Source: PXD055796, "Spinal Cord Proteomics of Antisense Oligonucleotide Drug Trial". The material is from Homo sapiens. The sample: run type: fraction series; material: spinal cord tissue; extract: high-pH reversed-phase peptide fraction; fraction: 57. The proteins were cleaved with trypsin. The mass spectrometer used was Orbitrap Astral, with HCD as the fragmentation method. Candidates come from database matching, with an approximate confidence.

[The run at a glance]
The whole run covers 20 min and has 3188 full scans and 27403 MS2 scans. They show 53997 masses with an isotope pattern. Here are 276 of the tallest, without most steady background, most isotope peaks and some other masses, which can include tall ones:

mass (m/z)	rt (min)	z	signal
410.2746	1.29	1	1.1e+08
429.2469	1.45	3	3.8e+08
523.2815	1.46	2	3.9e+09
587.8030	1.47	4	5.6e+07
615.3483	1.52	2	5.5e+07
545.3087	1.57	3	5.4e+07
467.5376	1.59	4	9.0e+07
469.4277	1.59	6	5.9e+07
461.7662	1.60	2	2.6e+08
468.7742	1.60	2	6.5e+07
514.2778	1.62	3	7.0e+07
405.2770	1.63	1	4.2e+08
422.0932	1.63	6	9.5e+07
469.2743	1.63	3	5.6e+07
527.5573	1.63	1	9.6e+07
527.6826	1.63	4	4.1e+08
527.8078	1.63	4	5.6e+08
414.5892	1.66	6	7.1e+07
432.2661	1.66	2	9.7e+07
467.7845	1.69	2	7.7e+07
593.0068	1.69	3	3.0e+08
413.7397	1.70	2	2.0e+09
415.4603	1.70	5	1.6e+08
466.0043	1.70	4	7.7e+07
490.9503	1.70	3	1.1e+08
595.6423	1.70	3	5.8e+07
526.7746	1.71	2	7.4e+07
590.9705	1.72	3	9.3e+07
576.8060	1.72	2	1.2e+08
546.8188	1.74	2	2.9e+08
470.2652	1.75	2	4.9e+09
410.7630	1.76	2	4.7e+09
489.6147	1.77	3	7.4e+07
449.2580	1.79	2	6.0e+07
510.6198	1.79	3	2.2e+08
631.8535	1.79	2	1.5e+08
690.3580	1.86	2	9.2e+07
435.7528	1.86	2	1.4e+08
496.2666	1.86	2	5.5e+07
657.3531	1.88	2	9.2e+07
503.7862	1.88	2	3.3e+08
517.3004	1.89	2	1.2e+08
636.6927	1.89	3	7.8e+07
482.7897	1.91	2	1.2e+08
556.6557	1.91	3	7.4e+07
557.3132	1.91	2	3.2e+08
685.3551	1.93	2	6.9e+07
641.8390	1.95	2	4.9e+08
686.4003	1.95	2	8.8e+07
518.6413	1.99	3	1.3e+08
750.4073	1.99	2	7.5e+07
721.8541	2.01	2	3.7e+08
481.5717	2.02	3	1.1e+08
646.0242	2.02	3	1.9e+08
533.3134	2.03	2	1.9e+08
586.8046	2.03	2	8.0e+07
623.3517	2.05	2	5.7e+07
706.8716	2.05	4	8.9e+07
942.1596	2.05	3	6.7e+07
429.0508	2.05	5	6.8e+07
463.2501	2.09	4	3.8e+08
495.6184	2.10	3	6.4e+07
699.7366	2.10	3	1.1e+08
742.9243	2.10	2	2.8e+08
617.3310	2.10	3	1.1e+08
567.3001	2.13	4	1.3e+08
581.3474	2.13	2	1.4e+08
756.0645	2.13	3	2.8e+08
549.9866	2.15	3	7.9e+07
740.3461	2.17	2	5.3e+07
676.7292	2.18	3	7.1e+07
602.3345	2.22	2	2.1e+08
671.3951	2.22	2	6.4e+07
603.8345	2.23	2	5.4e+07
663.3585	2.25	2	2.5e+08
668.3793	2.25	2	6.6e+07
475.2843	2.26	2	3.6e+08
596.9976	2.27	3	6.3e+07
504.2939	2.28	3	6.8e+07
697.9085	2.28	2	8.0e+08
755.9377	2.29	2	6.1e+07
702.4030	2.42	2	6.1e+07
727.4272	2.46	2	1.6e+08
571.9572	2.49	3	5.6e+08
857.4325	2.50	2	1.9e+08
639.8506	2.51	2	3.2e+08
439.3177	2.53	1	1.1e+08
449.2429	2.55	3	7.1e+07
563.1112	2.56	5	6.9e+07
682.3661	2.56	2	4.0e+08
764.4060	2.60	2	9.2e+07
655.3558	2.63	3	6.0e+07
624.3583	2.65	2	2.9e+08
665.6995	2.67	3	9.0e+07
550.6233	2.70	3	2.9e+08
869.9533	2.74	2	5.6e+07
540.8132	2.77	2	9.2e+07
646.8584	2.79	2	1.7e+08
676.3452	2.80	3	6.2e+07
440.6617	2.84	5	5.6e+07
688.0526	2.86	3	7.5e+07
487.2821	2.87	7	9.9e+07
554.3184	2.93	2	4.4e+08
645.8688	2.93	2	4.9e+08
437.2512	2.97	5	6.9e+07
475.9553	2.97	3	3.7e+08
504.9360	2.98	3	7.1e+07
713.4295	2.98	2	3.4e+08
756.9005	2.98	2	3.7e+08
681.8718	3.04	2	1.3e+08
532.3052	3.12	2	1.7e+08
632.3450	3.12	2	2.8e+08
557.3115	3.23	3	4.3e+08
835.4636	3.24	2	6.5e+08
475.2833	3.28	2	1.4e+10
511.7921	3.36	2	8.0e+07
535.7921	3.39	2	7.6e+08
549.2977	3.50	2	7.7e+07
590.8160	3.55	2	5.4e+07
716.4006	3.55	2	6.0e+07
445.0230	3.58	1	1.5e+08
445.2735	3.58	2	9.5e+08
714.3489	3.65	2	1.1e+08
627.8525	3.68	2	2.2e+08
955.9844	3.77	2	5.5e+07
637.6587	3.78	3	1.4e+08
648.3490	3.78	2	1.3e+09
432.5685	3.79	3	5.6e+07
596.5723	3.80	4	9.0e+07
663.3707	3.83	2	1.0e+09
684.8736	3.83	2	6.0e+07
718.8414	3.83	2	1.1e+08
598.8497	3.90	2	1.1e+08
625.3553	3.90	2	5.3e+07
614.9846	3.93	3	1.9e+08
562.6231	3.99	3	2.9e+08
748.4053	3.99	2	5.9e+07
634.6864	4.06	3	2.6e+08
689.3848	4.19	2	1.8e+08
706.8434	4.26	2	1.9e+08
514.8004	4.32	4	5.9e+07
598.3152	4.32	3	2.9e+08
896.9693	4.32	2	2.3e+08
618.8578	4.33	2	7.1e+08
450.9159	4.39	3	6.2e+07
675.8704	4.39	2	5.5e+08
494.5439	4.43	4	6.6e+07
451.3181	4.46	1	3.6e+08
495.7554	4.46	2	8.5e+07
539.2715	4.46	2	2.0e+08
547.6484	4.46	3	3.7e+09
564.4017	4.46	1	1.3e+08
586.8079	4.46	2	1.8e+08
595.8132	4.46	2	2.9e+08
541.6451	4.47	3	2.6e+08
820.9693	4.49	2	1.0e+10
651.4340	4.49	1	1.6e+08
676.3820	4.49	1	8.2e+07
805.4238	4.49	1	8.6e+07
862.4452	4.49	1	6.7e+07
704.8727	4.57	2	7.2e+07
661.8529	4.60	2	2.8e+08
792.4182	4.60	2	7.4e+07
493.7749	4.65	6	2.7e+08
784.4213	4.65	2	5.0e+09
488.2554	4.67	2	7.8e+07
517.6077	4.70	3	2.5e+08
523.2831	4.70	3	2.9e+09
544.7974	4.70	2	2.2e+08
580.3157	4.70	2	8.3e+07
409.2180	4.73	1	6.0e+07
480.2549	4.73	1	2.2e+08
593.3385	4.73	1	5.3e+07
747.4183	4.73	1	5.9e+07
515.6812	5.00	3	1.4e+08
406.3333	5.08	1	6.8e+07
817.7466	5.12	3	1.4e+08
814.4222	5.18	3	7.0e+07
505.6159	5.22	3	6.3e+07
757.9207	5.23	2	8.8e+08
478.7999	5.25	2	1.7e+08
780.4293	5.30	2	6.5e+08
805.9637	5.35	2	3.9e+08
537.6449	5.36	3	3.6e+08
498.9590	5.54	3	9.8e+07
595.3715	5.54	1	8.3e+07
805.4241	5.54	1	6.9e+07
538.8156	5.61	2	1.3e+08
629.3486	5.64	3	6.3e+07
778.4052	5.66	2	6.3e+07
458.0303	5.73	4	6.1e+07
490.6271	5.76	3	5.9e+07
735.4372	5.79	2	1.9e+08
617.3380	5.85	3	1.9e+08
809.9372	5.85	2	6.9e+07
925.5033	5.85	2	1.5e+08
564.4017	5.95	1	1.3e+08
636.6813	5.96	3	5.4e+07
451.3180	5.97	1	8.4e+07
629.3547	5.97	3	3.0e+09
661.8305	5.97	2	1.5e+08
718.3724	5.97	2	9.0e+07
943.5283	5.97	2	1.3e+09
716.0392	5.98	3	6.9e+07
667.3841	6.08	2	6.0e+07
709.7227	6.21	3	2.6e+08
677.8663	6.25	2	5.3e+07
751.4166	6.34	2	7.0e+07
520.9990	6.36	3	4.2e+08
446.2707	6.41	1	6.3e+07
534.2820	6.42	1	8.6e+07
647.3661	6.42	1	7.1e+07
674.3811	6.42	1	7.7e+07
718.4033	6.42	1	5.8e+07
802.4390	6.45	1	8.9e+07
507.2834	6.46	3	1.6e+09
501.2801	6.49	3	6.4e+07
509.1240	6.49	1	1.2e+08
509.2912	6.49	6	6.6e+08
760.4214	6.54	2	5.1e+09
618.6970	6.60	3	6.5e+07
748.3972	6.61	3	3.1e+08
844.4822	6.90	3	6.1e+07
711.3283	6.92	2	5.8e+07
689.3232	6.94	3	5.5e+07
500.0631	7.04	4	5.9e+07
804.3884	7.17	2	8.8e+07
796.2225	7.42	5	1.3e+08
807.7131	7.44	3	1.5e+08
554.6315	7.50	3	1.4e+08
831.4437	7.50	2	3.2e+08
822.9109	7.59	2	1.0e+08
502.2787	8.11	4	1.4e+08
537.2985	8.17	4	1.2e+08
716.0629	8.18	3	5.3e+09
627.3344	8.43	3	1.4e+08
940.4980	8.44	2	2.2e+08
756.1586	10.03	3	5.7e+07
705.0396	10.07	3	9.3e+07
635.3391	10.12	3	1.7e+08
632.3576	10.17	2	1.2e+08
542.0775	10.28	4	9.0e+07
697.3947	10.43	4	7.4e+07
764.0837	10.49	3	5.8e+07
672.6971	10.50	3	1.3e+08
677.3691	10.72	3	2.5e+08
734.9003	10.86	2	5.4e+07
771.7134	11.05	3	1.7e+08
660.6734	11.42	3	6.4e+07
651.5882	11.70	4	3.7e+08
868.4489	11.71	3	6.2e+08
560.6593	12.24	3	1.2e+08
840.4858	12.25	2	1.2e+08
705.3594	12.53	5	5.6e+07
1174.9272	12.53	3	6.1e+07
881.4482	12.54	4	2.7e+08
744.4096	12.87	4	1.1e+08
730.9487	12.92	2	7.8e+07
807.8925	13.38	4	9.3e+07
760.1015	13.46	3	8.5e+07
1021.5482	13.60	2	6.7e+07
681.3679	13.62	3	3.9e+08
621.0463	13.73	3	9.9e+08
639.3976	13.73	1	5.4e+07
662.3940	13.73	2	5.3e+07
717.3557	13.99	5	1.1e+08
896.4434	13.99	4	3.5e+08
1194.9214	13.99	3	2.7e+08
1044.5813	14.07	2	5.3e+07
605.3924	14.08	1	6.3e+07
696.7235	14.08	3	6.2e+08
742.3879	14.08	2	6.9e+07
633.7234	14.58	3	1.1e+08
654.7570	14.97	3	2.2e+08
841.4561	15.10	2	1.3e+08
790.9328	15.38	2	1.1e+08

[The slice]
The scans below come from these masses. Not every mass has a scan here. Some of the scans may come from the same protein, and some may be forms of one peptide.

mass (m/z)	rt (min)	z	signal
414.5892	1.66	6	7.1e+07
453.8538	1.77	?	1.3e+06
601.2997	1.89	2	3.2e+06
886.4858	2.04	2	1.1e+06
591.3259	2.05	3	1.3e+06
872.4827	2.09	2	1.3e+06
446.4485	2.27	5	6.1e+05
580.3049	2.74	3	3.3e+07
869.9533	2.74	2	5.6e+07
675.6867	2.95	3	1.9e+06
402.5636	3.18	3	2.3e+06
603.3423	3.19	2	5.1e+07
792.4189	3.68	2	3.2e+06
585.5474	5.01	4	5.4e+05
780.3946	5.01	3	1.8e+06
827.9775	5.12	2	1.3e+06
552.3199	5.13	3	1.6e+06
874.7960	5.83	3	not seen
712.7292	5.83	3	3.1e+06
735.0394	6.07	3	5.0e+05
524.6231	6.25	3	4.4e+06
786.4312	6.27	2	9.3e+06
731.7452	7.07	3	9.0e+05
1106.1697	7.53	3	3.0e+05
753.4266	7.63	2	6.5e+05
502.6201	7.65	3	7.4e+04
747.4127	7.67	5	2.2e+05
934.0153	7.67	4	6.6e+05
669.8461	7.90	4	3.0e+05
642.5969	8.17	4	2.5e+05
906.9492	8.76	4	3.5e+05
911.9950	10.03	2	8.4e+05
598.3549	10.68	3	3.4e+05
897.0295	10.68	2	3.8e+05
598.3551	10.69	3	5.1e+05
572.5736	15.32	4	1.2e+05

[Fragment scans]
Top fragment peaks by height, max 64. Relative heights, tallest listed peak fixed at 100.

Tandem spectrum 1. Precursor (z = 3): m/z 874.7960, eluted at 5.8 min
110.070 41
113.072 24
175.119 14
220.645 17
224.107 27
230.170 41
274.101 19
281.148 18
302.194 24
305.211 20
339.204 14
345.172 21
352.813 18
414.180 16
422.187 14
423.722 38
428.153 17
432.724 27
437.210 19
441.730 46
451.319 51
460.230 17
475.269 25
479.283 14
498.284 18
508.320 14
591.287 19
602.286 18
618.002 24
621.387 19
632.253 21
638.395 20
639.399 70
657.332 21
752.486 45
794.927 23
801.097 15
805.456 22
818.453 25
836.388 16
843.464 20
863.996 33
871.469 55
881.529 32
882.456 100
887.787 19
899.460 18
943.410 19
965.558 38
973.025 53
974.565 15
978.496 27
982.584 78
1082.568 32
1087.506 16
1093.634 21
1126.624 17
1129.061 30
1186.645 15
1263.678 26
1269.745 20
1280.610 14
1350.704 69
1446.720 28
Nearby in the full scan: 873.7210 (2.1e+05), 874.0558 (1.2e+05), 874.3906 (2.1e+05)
Annotated peaks: y1 451.319, y3 639.399, y4 752.486, y5 881.529, y6 982.584, b5 882.456, b7 1082.568, y3-H2O 621.387, y6-NH3 965.558, b5-CH4SO 818.453, internal SDA 274.101
First choice: [+304.2071]-TEM[+15.9949]VTISDASQ[+0.9840]RTEISTK[+304.2071] (favoured, 70%); something else (outside chance, 30%)

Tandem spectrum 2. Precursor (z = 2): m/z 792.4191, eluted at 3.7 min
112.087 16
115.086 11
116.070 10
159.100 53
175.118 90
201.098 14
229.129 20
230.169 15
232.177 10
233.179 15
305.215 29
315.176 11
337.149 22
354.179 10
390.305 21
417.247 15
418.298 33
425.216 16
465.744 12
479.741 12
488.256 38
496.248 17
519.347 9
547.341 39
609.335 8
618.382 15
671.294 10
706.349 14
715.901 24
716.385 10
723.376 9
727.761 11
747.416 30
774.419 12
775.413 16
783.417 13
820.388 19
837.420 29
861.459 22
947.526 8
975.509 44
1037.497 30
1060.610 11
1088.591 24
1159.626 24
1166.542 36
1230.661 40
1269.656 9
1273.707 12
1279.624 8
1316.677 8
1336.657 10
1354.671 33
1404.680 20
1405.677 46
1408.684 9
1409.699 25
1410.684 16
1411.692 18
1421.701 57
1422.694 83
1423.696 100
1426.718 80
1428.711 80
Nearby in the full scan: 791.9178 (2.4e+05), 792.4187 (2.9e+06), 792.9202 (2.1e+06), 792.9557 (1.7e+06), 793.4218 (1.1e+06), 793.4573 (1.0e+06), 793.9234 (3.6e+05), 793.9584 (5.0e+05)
Annotated peaks: none
First choice: no reliable match

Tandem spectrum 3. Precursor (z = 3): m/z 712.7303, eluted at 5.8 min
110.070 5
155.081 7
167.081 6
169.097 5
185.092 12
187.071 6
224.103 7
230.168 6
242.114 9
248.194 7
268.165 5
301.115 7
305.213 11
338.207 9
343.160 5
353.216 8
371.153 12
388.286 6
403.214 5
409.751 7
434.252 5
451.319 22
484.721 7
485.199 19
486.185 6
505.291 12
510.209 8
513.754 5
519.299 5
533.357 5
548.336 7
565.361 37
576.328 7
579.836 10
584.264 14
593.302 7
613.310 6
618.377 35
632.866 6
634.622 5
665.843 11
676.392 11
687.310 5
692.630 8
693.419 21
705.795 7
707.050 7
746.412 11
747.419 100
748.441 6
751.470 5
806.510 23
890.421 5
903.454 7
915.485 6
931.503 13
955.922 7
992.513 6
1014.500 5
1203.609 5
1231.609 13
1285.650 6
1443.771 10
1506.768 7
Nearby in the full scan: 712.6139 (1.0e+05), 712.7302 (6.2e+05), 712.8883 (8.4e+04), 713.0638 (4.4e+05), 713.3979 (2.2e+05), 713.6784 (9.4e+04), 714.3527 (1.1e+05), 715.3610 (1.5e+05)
Annotated peaks: y1 451.319, y2 565.361, y3 693.419, y4 806.510, b1 434.252, b2 505.291, b3 618.377, b4 747.419, b6 931.503, b9 1231.609, b11 1443.771, y2-NH3 548.336, y3-NH3 676.392, a9 1203.609, parent-NH3^3+ 707.050, internal PS-H2O 167.081, internal PS 185.092, internal GE 187.071, internal PSG-H2O 224.103, internal PSG 242.114, internal GEN 301.115, internal ENV 343.160, internal EPSG 371.153, internal PSGEN 485.199, internal PSGENV 584.264, intact tag 305.213
First choice: [+304.2071]-EALEPSGENVIQNK[+304.2071] (secure, 99%)

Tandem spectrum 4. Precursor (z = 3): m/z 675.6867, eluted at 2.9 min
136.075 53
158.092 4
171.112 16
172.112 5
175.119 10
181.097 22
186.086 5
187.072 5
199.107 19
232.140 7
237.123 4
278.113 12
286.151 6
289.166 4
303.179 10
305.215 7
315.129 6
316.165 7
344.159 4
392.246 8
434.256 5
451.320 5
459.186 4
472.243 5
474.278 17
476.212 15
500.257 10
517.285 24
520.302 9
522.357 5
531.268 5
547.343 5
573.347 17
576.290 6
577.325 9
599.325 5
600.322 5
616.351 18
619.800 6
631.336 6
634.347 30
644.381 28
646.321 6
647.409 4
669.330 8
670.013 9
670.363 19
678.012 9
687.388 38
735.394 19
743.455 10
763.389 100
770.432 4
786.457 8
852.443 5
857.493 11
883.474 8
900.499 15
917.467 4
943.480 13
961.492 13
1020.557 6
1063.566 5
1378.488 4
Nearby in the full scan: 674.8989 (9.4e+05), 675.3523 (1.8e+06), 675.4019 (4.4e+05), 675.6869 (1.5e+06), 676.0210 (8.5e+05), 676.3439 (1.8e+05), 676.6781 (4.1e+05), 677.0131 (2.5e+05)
Annotated peaks: y1 175.119, y2 232.140, y3 303.179, y9 900.499, y10 1063.566, y12^2+ 631.336, b1 392.246, b2 520.302, b3 577.325, b4 634.347, b5 763.389, b7 961.492, y1-NH3 158.092, y3-NH3 286.151, y9-NH3 883.474, b7-H2O 943.480, b14-H2O^2+ 852.443, a5 735.394, internal VA 171.112, internal PT-H2O 181.097, internal QG 186.086, internal GE 187.072, internal PT 199.107, Imm-Y 136.075, intact tag 305.215
First choice: [+304.2071]-SQGGEPTYN[+0.9840]VAVGRAGR selected as M+1 (probable, 90%)

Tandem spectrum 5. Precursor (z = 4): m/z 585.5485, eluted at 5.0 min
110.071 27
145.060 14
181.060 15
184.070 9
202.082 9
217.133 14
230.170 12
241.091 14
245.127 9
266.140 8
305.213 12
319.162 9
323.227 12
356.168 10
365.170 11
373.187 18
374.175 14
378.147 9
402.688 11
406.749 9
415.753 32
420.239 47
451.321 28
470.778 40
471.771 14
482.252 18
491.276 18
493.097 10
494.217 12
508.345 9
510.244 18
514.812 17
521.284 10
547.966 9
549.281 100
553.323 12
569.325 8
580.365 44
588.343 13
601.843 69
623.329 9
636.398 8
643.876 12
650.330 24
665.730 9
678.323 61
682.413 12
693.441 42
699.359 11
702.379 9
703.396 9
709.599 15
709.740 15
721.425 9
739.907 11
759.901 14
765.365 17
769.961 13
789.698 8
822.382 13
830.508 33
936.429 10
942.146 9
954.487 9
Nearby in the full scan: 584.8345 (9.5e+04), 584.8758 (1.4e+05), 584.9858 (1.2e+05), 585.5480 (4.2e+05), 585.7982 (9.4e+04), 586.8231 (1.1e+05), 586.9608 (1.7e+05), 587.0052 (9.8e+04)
Annotated peaks: y1 451.321, y2 580.365, y3 693.441, y4 830.508, y4^2+ 415.753, y6^2+ 553.323, y7^2+ 601.843, y9^2+ 702.379, b1 420.239, b2 549.281, b3 678.323, b4 765.365, b5 822.382, b7 936.429, y4-H2O^2+ 406.749, y5-H2O^2+ 470.778, a2 521.284, a3 650.330, internal SG 145.060, internal SN-H2O 184.070, internal SN 202.082, internal PF-CO 217.133, internal PF 245.127, internal PFQ 373.187, internal PFQH 510.244, internal PFQHL 623.329, Imm-H 110.071, intact tag 305.213
First choice: [+304.2071]-DEESGGGSNPFQHLEK[+304.2071] (secure, 99%)

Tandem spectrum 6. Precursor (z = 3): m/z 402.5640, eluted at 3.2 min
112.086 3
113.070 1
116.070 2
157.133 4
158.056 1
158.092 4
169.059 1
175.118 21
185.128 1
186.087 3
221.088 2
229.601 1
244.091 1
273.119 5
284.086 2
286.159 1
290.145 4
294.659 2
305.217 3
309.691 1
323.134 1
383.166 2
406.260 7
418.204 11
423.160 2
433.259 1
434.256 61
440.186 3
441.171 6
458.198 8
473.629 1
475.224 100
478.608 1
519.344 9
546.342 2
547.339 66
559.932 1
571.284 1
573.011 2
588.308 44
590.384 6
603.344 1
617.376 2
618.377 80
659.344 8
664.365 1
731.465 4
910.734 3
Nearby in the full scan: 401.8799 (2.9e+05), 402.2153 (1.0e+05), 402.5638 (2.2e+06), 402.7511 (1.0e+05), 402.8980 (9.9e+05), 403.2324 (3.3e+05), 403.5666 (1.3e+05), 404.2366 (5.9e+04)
Annotated peaks: y1 175.118, y2 290.145, y3 418.204, y4 475.224, y5 588.308, y5^2+ 294.659, y6 659.344, b1 434.256, b2 547.339, b3 618.377, b4 731.465, y1-NH3 158.092, y2-NH3 273.119, y4-NH3 458.198, y4-NH3^2+ 229.601, y5-NH3 571.284, a1 406.260, a2 519.344, a3 590.384, parent^2+ 603.344, internal LA-CO 157.133, internal LA 185.128, internal GQ 186.087, internal QD 244.091, Imm-R-NH3 112.086
First choice: [+304.2071]-ELALGQDR (secure, 99%)

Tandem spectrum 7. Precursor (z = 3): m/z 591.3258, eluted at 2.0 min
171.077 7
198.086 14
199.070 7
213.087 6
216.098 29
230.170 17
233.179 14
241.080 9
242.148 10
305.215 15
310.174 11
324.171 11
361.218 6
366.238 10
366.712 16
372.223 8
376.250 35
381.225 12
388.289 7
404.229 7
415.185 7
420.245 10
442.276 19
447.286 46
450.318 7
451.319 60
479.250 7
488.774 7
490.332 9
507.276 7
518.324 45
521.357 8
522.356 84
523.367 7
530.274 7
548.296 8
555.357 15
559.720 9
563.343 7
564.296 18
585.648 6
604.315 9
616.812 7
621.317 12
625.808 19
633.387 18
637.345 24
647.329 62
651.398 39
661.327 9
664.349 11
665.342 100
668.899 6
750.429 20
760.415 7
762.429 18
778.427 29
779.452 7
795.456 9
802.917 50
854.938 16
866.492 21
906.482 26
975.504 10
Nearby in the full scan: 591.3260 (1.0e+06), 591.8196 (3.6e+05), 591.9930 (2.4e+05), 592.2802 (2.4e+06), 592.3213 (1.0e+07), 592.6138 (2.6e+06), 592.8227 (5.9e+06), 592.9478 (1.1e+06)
Annotated peaks: y1 451.319, y2 522.356, y3 651.398, y4 779.452, y5 866.492, b1 420.245, b2 507.276, b3 564.296, b4 665.342, b5 778.427, b6 906.482, y3-H2O 633.387, y4-NH3 762.429, y4-H2O^2+ 381.225, y6-H2O^2+ 488.774, b4-H2O 647.329, b5-H2O 760.415, b7-H2O 975.504, a4 637.345, a5 750.429, parent-NH3^3+ 585.648, internal QS-H2O 198.086, internal QS 216.098, internal LQ 242.148, intact tag 305.215
First choice: [+304.2071]-DSGTLQSQEAK[+304.2071] (secure, 99%)

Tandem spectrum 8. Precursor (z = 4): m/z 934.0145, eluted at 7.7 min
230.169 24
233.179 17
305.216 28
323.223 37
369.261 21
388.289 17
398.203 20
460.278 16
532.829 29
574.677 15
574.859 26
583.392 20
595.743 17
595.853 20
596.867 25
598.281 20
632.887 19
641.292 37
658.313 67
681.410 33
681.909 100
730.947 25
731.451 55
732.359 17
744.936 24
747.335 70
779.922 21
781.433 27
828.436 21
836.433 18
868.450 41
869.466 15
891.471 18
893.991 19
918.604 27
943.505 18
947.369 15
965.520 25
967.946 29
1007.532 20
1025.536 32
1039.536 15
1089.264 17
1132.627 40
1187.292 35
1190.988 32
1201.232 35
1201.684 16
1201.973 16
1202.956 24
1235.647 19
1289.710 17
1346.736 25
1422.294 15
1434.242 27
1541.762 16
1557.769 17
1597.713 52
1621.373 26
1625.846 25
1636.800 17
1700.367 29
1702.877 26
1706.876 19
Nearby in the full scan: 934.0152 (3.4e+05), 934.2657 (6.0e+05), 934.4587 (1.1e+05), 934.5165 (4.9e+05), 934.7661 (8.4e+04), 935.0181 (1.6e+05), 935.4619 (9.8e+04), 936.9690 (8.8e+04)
Annotated peaks: y5 658.313, y7 868.450, y10^2+ 779.922, y12^2+ 893.991, y13^2+ 943.505, y14^2+ 1007.532, y18^2+ 1235.647, y22^2+ 1434.242, b1^2+ 369.261, b4^2+ 532.829, b5^2+ 596.867, b7^2+ 681.909, b8^2+ 731.451, y5-NH3 641.292, y11-H2O^2+ 828.436, internal PTQA 398.203, intact tag 305.216
First choice: [+304.2071]-K[+304.2071]EPTQAVVEEQVLDK[+304.2071]EEPLPEEQR (secure, 99%)

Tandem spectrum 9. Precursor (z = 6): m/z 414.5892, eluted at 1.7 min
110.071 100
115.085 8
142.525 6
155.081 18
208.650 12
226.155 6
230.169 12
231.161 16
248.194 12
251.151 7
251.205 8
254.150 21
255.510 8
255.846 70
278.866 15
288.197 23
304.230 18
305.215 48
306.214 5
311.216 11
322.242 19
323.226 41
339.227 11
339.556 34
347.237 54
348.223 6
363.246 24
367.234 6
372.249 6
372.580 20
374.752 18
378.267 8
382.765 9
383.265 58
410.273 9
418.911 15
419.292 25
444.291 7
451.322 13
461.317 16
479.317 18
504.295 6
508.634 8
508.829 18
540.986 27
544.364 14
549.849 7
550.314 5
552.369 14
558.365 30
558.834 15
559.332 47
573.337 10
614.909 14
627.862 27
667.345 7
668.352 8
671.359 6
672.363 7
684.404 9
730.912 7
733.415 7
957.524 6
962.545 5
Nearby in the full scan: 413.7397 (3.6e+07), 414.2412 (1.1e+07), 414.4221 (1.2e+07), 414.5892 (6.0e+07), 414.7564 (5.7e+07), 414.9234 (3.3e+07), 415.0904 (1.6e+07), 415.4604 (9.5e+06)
Annotated peaks: none
First choice: none found

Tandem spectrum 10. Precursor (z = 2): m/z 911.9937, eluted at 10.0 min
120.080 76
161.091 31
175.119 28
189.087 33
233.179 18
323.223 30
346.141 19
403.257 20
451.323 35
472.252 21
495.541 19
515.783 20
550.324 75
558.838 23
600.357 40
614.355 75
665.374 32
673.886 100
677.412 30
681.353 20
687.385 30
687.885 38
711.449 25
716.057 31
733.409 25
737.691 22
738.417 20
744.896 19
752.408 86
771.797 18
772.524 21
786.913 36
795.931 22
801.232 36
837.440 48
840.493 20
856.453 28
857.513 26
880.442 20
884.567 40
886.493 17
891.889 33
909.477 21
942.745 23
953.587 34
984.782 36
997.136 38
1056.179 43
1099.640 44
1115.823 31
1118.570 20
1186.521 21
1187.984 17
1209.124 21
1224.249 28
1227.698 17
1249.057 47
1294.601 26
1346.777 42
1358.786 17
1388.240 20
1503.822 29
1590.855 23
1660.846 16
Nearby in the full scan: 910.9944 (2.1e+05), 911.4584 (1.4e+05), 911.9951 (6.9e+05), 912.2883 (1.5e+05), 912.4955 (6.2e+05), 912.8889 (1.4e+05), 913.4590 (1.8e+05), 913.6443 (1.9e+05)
Annotated peaks: b5 857.513, b7 1099.640, b7^2+ 550.324, b8 1227.698, b8^2+ 614.355, b9^2+ 687.885, b10 1503.822, b10^2+ 752.408, b11 1590.855, b11^2+ 795.931, b4-NH3 711.449, b5-NH3 840.493, b11-H2O^2+ 786.913, b12-H2O^2+ 837.440, Imm-F 120.080
First choice: [+304.2071]-VRPAELEQFESTI (probable, 95%)

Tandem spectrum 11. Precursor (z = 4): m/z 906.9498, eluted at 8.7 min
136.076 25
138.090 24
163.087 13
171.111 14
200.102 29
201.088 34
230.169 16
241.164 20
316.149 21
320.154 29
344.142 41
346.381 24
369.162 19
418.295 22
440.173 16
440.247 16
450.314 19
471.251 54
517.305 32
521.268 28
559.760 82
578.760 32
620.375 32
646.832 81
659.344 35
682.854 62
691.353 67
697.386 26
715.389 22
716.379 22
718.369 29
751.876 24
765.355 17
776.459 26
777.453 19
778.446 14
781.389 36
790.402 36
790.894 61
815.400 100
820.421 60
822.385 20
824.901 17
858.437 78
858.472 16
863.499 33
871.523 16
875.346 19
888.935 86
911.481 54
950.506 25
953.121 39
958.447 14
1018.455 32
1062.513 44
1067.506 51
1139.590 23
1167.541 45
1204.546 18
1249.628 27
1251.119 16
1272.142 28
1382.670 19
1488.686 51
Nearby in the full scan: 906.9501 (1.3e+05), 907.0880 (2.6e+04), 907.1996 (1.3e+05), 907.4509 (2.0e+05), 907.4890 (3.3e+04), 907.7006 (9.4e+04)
Annotated peaks: y4 517.305, y7 911.481, y9 1139.590, b10^2+ 682.854, b11^2+ 718.369, b13^2+ 790.402, b18^2+ 1062.513, y10-H2O 1249.628, b13-H2O^2+ 781.389, b14-H2O^2+ 824.901, b15-H2O^2+ 888.935, internal AAG 200.102, Imm-Y 136.076
First choice: [+304.2071]-DRETDTSALAAGSSQEVTYAQLDHWALTQR (uncertain, 60%); something else (uncertain, 40%)

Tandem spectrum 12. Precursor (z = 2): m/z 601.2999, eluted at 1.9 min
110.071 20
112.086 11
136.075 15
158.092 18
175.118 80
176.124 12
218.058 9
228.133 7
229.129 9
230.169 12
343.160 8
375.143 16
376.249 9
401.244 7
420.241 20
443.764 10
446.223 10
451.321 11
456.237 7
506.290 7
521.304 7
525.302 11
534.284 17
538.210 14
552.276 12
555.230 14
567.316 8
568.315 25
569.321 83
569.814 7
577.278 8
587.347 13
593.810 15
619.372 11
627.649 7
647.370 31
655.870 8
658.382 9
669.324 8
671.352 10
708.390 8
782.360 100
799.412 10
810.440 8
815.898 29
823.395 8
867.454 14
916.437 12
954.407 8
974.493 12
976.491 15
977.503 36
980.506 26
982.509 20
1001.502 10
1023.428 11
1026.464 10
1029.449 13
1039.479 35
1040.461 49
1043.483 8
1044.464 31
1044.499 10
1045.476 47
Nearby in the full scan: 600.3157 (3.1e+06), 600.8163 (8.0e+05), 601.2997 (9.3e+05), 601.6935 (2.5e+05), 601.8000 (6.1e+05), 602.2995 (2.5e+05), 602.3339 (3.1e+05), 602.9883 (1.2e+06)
Annotated peaks: y1 175.118, y4 555.230, y6 782.360, b1 420.241, b2 534.284, b3 647.370, b4 810.440, b5 867.454, y1-NH3 158.092, y3-NH3 375.143, y4-NH3 538.210, a2 506.290, a3 619.372, Imm-R-NH3 112.086, Imm-Y 136.075
First choice: [+304.2071]-DNLYGC[+57.0215]R (secure, 98%)

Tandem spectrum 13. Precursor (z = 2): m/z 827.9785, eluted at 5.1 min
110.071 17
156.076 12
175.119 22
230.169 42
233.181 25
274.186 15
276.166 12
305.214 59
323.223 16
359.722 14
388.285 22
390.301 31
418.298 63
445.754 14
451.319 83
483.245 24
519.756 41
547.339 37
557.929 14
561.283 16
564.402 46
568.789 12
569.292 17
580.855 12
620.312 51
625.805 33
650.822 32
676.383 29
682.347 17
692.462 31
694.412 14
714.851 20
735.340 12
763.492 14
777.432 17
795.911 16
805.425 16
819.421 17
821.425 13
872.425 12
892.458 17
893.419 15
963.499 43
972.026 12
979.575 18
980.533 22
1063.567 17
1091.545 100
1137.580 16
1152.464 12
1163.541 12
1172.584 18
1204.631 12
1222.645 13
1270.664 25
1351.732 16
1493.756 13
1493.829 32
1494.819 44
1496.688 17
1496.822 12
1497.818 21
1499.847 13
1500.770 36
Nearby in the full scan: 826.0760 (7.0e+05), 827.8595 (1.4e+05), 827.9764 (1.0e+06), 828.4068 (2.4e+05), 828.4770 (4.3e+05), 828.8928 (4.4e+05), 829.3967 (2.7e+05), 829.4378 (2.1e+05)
Annotated peaks: y1 451.319, y2 564.402, y3 692.462, y4 763.492, y6 979.575, b1 418.298, b2 547.339, b3 676.383, b4 805.425, b5 892.458, b6 963.499, b7 1091.545, b8 1204.631, a1 390.301, a4 777.432, intact tag 305.214
First choice: [+304.2071]-LEEESAQLK[+304.2071] (secure, 99%)

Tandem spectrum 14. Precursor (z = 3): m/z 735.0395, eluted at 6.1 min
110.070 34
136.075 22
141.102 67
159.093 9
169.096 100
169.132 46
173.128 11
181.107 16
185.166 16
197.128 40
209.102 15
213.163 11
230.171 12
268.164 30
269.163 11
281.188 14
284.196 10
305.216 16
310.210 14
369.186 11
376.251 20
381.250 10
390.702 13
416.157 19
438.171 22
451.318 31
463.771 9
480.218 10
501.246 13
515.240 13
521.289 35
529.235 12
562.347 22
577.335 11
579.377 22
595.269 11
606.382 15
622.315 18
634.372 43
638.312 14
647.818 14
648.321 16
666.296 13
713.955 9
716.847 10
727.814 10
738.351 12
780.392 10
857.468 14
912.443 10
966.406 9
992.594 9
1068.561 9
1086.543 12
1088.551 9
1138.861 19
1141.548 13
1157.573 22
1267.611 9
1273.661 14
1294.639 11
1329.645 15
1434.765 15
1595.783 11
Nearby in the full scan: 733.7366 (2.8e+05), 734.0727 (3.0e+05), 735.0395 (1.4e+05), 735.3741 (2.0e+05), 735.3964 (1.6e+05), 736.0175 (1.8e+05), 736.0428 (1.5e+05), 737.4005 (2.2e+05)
Annotated peaks: y1 451.318, y2 579.377, y4 857.468, y6 1086.543, y7 1157.573, y8 1294.639, y8^2+ 647.818, b2 169.096, b3 268.164, b4 381.250, y2-NH3 562.347, a2 141.102, internal PVI 310.210, internal WDN 416.157, internal HAND 438.171, internal DNIH 480.218, Imm-H 110.070, Imm-Y 136.075, Imm-W 159.093, intact tag 305.216, y8^2+ 13C 648.321
First choice: APVIWDNIHANDYDQK[+304.2071] (secure, 99%)

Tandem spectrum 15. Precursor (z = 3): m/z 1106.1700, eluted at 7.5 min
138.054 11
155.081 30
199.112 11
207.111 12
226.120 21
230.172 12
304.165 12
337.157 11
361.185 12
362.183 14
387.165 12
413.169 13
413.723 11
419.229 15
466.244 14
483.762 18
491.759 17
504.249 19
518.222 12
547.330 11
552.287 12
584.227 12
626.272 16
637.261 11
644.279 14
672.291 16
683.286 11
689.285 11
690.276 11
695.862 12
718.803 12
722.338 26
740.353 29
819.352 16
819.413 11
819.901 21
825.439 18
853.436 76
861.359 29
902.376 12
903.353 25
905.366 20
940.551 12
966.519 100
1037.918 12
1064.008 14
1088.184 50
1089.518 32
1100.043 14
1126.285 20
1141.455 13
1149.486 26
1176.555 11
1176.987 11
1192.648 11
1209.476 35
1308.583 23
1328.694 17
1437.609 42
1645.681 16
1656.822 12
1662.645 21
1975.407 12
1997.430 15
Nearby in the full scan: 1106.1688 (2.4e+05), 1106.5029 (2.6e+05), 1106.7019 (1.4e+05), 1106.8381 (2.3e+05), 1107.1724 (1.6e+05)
Annotated peaks: y5 672.291, y7 903.353, y9 1149.486, y12^2+ 718.803, b4 740.353, b5 853.436, b6 966.519, b4-H2O 722.338, a5 825.439, internal PGA 226.120, internal PGAYE 518.222
First choice: [+304.2071]-C[+57.0215]SSTLLPGAYENGPEEGTFVC[+57.0215]AEHC[+57.0215]AR (probable, 90%)

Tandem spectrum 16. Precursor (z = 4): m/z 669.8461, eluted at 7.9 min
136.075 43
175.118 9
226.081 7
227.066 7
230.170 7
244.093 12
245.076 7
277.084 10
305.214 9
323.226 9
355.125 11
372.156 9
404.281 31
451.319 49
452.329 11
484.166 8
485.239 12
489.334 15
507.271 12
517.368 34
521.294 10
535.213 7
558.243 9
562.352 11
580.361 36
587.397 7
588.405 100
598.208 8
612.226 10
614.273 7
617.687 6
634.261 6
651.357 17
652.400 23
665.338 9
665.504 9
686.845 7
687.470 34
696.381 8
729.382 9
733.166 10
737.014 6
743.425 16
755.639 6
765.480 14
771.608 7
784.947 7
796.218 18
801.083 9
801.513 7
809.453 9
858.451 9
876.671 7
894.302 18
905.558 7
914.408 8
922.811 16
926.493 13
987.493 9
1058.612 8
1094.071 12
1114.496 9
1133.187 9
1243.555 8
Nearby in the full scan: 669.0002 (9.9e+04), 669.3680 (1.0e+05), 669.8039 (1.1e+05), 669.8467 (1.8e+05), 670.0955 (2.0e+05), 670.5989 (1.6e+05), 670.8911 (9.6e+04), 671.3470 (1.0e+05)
Annotated peaks: y1 451.319, y2 580.361, y3 743.425, y4 858.451, y5 987.493, b1 404.281, b2 517.368, b3 588.405, b4 687.470, b5 801.513, b7 1058.612, y2-H2O 562.352, parent-H2O^4+ 665.338, internal EN-H2O 226.081, internal ED-H2O 227.066, internal EN 244.093, internal ED 245.076, internal M[+15.9949]E 277.084, Imm-Y 136.075, intact tag 305.214
First choice: [+304.2071]-VLAVNQENEQLM[+15.9949]EDYEK[+304.2071] (secure, 99%)

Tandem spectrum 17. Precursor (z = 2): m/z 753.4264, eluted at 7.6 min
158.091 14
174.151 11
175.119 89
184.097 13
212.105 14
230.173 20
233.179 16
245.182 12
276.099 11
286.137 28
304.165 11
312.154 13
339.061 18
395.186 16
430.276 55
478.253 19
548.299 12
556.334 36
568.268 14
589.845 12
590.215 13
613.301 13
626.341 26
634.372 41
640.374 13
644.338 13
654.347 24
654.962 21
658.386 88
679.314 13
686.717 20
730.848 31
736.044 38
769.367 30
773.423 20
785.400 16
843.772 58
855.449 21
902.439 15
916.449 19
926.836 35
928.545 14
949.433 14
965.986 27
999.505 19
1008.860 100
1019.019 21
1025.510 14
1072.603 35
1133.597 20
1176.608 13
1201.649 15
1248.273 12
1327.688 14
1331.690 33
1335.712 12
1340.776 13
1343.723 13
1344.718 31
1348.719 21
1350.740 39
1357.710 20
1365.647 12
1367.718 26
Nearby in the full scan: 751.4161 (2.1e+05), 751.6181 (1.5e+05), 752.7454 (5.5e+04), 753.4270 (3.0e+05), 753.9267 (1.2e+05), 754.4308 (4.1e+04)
Annotated peaks: y1 175.119, y4 430.276, y6 658.386, y7 773.423, y10 1072.603, b3 634.372, b8 1133.597, y1-NH3 158.091, y6-H2O 640.374, y8-NH3 855.449, internal VEG 286.137
First choice: [+304.2071]-ESIVDVEGVVR (secure, 99%)

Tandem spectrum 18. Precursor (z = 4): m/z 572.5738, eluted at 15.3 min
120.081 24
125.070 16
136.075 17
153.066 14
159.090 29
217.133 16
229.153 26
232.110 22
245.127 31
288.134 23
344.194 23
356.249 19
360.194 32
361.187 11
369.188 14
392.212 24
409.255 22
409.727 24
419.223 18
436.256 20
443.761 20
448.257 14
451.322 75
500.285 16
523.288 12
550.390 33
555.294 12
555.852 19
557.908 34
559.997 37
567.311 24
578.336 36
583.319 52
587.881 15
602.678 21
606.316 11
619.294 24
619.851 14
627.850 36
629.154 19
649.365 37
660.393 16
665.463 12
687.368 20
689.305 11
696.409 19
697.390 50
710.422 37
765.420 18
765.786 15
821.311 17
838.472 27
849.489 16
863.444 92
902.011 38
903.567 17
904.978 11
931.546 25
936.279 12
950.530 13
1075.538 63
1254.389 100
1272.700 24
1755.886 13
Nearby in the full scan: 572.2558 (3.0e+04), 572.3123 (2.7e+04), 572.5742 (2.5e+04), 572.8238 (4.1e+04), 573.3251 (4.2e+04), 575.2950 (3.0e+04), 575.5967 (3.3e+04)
Annotated peaks: y1 451.322, y2 550.390, y3 710.422, y4 838.472, y7^2+ 619.851, b1 436.256, b3 578.336, b4 649.365, b7 950.530, Imm-W 159.090
First choice: [+304.2071]-MAAASTLVTWLQC[+57.0215]VK[+304.2071] (secure, 99%)

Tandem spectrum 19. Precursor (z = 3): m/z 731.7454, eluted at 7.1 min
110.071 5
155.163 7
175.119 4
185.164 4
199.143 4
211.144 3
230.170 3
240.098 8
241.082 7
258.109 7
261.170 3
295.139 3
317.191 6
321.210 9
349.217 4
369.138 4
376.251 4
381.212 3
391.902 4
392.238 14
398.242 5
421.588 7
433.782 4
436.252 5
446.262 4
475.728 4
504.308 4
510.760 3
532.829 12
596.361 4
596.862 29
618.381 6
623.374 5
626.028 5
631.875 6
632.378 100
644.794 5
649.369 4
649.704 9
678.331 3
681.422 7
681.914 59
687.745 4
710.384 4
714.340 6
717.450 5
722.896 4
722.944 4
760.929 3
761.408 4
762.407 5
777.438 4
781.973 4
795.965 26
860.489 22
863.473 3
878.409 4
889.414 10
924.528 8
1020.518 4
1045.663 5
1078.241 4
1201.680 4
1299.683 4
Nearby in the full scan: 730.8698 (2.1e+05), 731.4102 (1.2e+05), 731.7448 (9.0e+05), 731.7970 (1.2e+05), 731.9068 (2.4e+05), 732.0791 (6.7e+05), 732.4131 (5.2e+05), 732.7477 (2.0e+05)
Against scan 8, this peptide measures about 1539.81 Da lighter. Recurring here: scan 8's b4^2+, b5^2+ and b7^2+.
Annotated peaks: b2^2+ 433.782, b4^2+ 532.829, b5^2+ 596.862, b6^2+ 632.378, b7^2+ 681.914, b9^2+ 795.965, b10^2+ 860.489, b11^2+ 924.528, b6-H2O^2+ 623.374, internal VV 199.143, internal EQ-H2O 240.098, internal EQ 258.109, internal QAVV 398.242
First choice: [+304.2071]-K[+304.2071]EPTQAVVEEQVLD (secure, 99%)

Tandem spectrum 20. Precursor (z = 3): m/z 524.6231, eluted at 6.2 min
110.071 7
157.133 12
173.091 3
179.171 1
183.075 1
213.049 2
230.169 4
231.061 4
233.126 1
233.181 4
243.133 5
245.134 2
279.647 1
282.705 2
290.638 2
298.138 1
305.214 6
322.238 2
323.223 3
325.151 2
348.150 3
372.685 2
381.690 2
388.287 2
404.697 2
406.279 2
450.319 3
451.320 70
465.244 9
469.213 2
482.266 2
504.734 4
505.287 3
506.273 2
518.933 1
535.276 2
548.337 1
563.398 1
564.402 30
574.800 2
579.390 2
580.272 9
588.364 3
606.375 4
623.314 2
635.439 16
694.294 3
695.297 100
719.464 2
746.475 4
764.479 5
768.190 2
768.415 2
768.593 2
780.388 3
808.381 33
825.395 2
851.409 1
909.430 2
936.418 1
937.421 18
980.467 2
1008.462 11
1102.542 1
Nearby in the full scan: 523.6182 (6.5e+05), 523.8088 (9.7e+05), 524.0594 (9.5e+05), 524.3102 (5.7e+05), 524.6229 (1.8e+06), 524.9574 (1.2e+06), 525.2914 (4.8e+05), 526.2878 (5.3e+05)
Annotated peaks: y1 451.320, y2 564.402, y2^2+ 282.705, y3 635.439, y4 764.479, b1 465.244, b2 580.272, b3 695.297, b4 808.381, b5 937.421, b6 1008.462, y4-H2O 746.475, a4 780.388, a5 909.430, a6 980.467, internal DD 231.061, internal LE 243.133, intact tag 305.214
First choice: [+304.2071]-C[+57.0215]DDLEALK[+304.2071] (secure, 99%)

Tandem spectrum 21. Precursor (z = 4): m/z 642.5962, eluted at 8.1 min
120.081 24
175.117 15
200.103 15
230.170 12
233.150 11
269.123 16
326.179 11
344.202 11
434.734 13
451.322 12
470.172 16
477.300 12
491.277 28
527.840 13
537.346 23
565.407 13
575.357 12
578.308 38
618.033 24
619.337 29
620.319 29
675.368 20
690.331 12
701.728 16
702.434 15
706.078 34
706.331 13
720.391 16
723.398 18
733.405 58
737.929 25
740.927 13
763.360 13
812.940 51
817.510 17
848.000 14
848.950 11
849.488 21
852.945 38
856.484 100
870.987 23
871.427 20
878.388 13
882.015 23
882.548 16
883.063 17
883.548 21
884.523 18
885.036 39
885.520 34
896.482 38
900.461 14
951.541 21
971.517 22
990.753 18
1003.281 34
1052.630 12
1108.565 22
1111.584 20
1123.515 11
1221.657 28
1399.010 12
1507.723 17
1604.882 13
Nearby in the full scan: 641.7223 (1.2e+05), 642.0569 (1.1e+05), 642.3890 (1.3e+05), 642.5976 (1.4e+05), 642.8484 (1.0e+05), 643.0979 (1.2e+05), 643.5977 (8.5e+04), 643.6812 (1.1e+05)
Annotated peaks: y1 175.117, y7 856.484, y8 971.517, y9 1108.565, y10 1221.657, b2 491.277, b3 620.319, b4 733.405, y15-NH3^2+ 852.945
First choice: [+304.2071]-GEEILSGAQ[+0.9840]RIHDPQLLTER (probable, 85%); something else (outside chance, 15%)

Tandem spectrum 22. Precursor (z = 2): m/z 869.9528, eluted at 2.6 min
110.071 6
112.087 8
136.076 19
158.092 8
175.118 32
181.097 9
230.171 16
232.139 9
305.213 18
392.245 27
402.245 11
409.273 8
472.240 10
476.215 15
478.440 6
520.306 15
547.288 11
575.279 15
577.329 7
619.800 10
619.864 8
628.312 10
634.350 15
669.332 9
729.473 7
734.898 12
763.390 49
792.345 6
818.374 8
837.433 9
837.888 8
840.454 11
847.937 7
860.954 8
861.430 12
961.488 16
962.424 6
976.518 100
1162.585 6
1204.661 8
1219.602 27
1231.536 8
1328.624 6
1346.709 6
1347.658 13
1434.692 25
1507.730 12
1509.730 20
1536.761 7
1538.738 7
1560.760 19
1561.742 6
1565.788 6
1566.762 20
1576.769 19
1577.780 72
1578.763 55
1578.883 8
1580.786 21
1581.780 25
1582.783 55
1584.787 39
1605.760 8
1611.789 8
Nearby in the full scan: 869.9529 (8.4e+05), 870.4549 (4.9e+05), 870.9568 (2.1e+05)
Annotated peaks: y1 175.118, y2 232.139, y4 402.245, y9 976.518, y11 1162.585, y12 1219.602, y13 1347.658, b1 392.245, b2 520.306, b3 577.329, b4 634.350, b5 763.390, b7 961.488, y1-NH3 158.092, parent-H2O^2+ 860.954, parent-NH3^2+ 861.430, internal PTYN 476.215, internal PTYNV 575.279, Imm-R-NH3 112.087, Imm-Y 136.076, intact tag 305.213
First choice: [+304.2071]-SQGGEPTYNVAVGR (secure, 99%)

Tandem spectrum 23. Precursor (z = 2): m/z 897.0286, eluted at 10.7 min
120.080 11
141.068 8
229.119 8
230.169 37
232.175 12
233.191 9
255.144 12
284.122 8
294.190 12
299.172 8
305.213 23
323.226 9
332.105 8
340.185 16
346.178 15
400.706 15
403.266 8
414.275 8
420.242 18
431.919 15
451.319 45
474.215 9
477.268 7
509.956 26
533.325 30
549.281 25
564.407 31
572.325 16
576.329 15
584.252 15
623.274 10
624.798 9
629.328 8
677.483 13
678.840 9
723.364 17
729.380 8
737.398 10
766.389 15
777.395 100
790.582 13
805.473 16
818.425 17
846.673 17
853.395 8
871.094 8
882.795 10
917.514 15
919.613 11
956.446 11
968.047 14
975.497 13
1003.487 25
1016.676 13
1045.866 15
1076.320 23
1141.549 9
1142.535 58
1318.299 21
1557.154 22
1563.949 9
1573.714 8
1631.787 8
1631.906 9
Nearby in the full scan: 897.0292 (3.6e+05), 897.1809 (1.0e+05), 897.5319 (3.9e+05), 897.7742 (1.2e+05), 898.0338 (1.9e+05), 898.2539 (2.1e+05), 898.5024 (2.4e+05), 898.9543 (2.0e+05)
Annotated peaks: y1 451.319, y2 564.407, y3 677.483, y4 790.582, y5 919.613, y6 1016.676, b1 420.242, b2 533.325, b4 777.395, b6 1003.487, a6 975.497, internal PEL 340.185, intact tag 305.213
First choice: [+304.2071]-DIEDPELIIK[+304.2071] (secure, 99%)

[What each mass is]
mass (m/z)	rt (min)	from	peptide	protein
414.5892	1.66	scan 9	not assigned	-
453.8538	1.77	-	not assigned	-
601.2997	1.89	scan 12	[+304.2071]-DNLYGC[+57.0215]R	AHCY
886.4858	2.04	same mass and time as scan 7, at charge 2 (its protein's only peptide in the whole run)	[+304.2071]-DSGTLQSQEAK[+304.2071]	WASHC2A (or a close relative) (rests on one peptide)
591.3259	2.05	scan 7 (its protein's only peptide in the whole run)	[+304.2071]-DSGTLQSQEAK[+304.2071]	WASHC2A (or a close relative) (rests on one peptide)
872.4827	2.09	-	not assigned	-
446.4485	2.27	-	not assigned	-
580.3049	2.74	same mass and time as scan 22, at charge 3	[+304.2071]-SQGGEPTYNVAVGR	PFN2
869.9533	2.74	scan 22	[+304.2071]-SQGGEPTYNVAVGR	PFN2
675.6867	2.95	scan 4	[+304.2071]-SQGGEPTYN[+0.9840]VAVGRAGR selected as M+1	PFN2
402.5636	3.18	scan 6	[+304.2071]-ELALGQDR	DDT (or a close relative)
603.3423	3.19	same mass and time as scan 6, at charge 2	[+304.2071]-ELALGQDR	DDT (or a close relative)
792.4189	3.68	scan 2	not assigned	-
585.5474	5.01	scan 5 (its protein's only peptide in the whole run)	[+304.2071]-DEESGGGSNPFQHLEK[+304.2071]	COPG1 (rests on one peptide)
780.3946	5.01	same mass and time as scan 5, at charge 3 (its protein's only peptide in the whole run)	[+304.2071]-DEESGGGSNPFQHLEK[+304.2071]	COPG1 (rests on one peptide)
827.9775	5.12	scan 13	[+304.2071]-LEEESAQLK[+304.2071]	RABGAP1
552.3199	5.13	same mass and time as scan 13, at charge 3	[+304.2071]-LEEESAQLK[+304.2071]	RABGAP1
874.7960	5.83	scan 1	[+304.2071]-TEM[+15.9949]VTISDASQ[+0.9840]RTEISTK[+304.2071] (uncertain)	EPB41L2, if the peptide is right
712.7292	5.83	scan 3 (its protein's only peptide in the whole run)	[+304.2071]-EALEPSGENVIQNK[+304.2071]	ERLIN1 (rests on one peptide)
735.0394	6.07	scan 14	APVIWDNIHANDYDQK[+304.2071]	OGA
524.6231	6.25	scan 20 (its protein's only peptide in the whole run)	[+304.2071]-C[+57.0215]DDLEALK[+304.2071]	ITGB1 (rests on one peptide)
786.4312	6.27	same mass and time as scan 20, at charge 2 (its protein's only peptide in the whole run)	[+304.2071]-C[+57.0215]DDLEALK[+304.2071]	ITGB1 (rests on one peptide)
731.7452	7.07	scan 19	[+304.2071]-K[+304.2071]EPTQAVVEEQVLD	EPB41L2
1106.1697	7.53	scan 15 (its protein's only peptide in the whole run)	[+304.2071]-C[+57.0215]SSTLLPGAYENGPEEGTFVC[+57.0215]AEHC[+57.0215]AR	MICALL1 (rests on one peptide)
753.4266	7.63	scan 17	[+304.2071]-ESIVDVEGVVR	DARS1
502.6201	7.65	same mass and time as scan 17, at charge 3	[+304.2071]-ESIVDVEGVVR	DARS1
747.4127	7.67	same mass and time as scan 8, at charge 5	[+304.2071]-K[+304.2071]EPTQAVVEEQVLDK[+304.2071]EEPLPEEQR	EPB41L2
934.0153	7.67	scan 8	[+304.2071]-K[+304.2071]EPTQAVVEEQVLDK[+304.2071]EEPLPEEQR	EPB41L2
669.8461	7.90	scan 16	[+304.2071]-VLAVNQENEQLM[+15.9949]EDYEK[+304.2071]	ACTN1
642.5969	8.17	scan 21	[+304.2071]-GEEILSGAQ[+0.9840]RIHDPQLLTER	DARS1
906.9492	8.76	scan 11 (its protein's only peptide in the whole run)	[+304.2071]-DRETDTSALAAGSSQEVTYAQLDHWALTQR (uncertain)	LAIR1, if the peptide is right (rests on one peptide)
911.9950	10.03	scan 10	[+304.2071]-VRPAELEQFESTI	EPB41L2
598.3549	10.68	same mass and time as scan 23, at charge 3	[+304.2071]-DIEDPELIIK[+304.2071]	TMEM63C
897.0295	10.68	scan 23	[+304.2071]-DIEDPELIIK[+304.2071]	TMEM63C
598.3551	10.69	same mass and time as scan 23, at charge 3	[+304.2071]-DIEDPELIIK[+304.2071]	TMEM63C
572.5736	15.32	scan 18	[+304.2071]-MAAASTLVTWLQC[+57.0215]VK[+304.2071]	DNAAF5

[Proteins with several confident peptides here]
- Scans 4 and 22: 2 peptides of Profilin-2 (PFN2, P35080). These scans cover residues 92-108 of its 140 residues.
- Scans 8, 10 and 19: 3 peptides of Band 4.1-like protein 2 (EPB41L2, O43491). These scans cover residues 100-123 and 459-471 of its 1005 residues. Scan 1 may belong here too.
- Scans 17 and 21: 2 peptides of Aspartate--tRNA ligase, cytoplasmic (DARS1, P14868). These scans cover residues 111-121 and 422-441 of its 501 residues.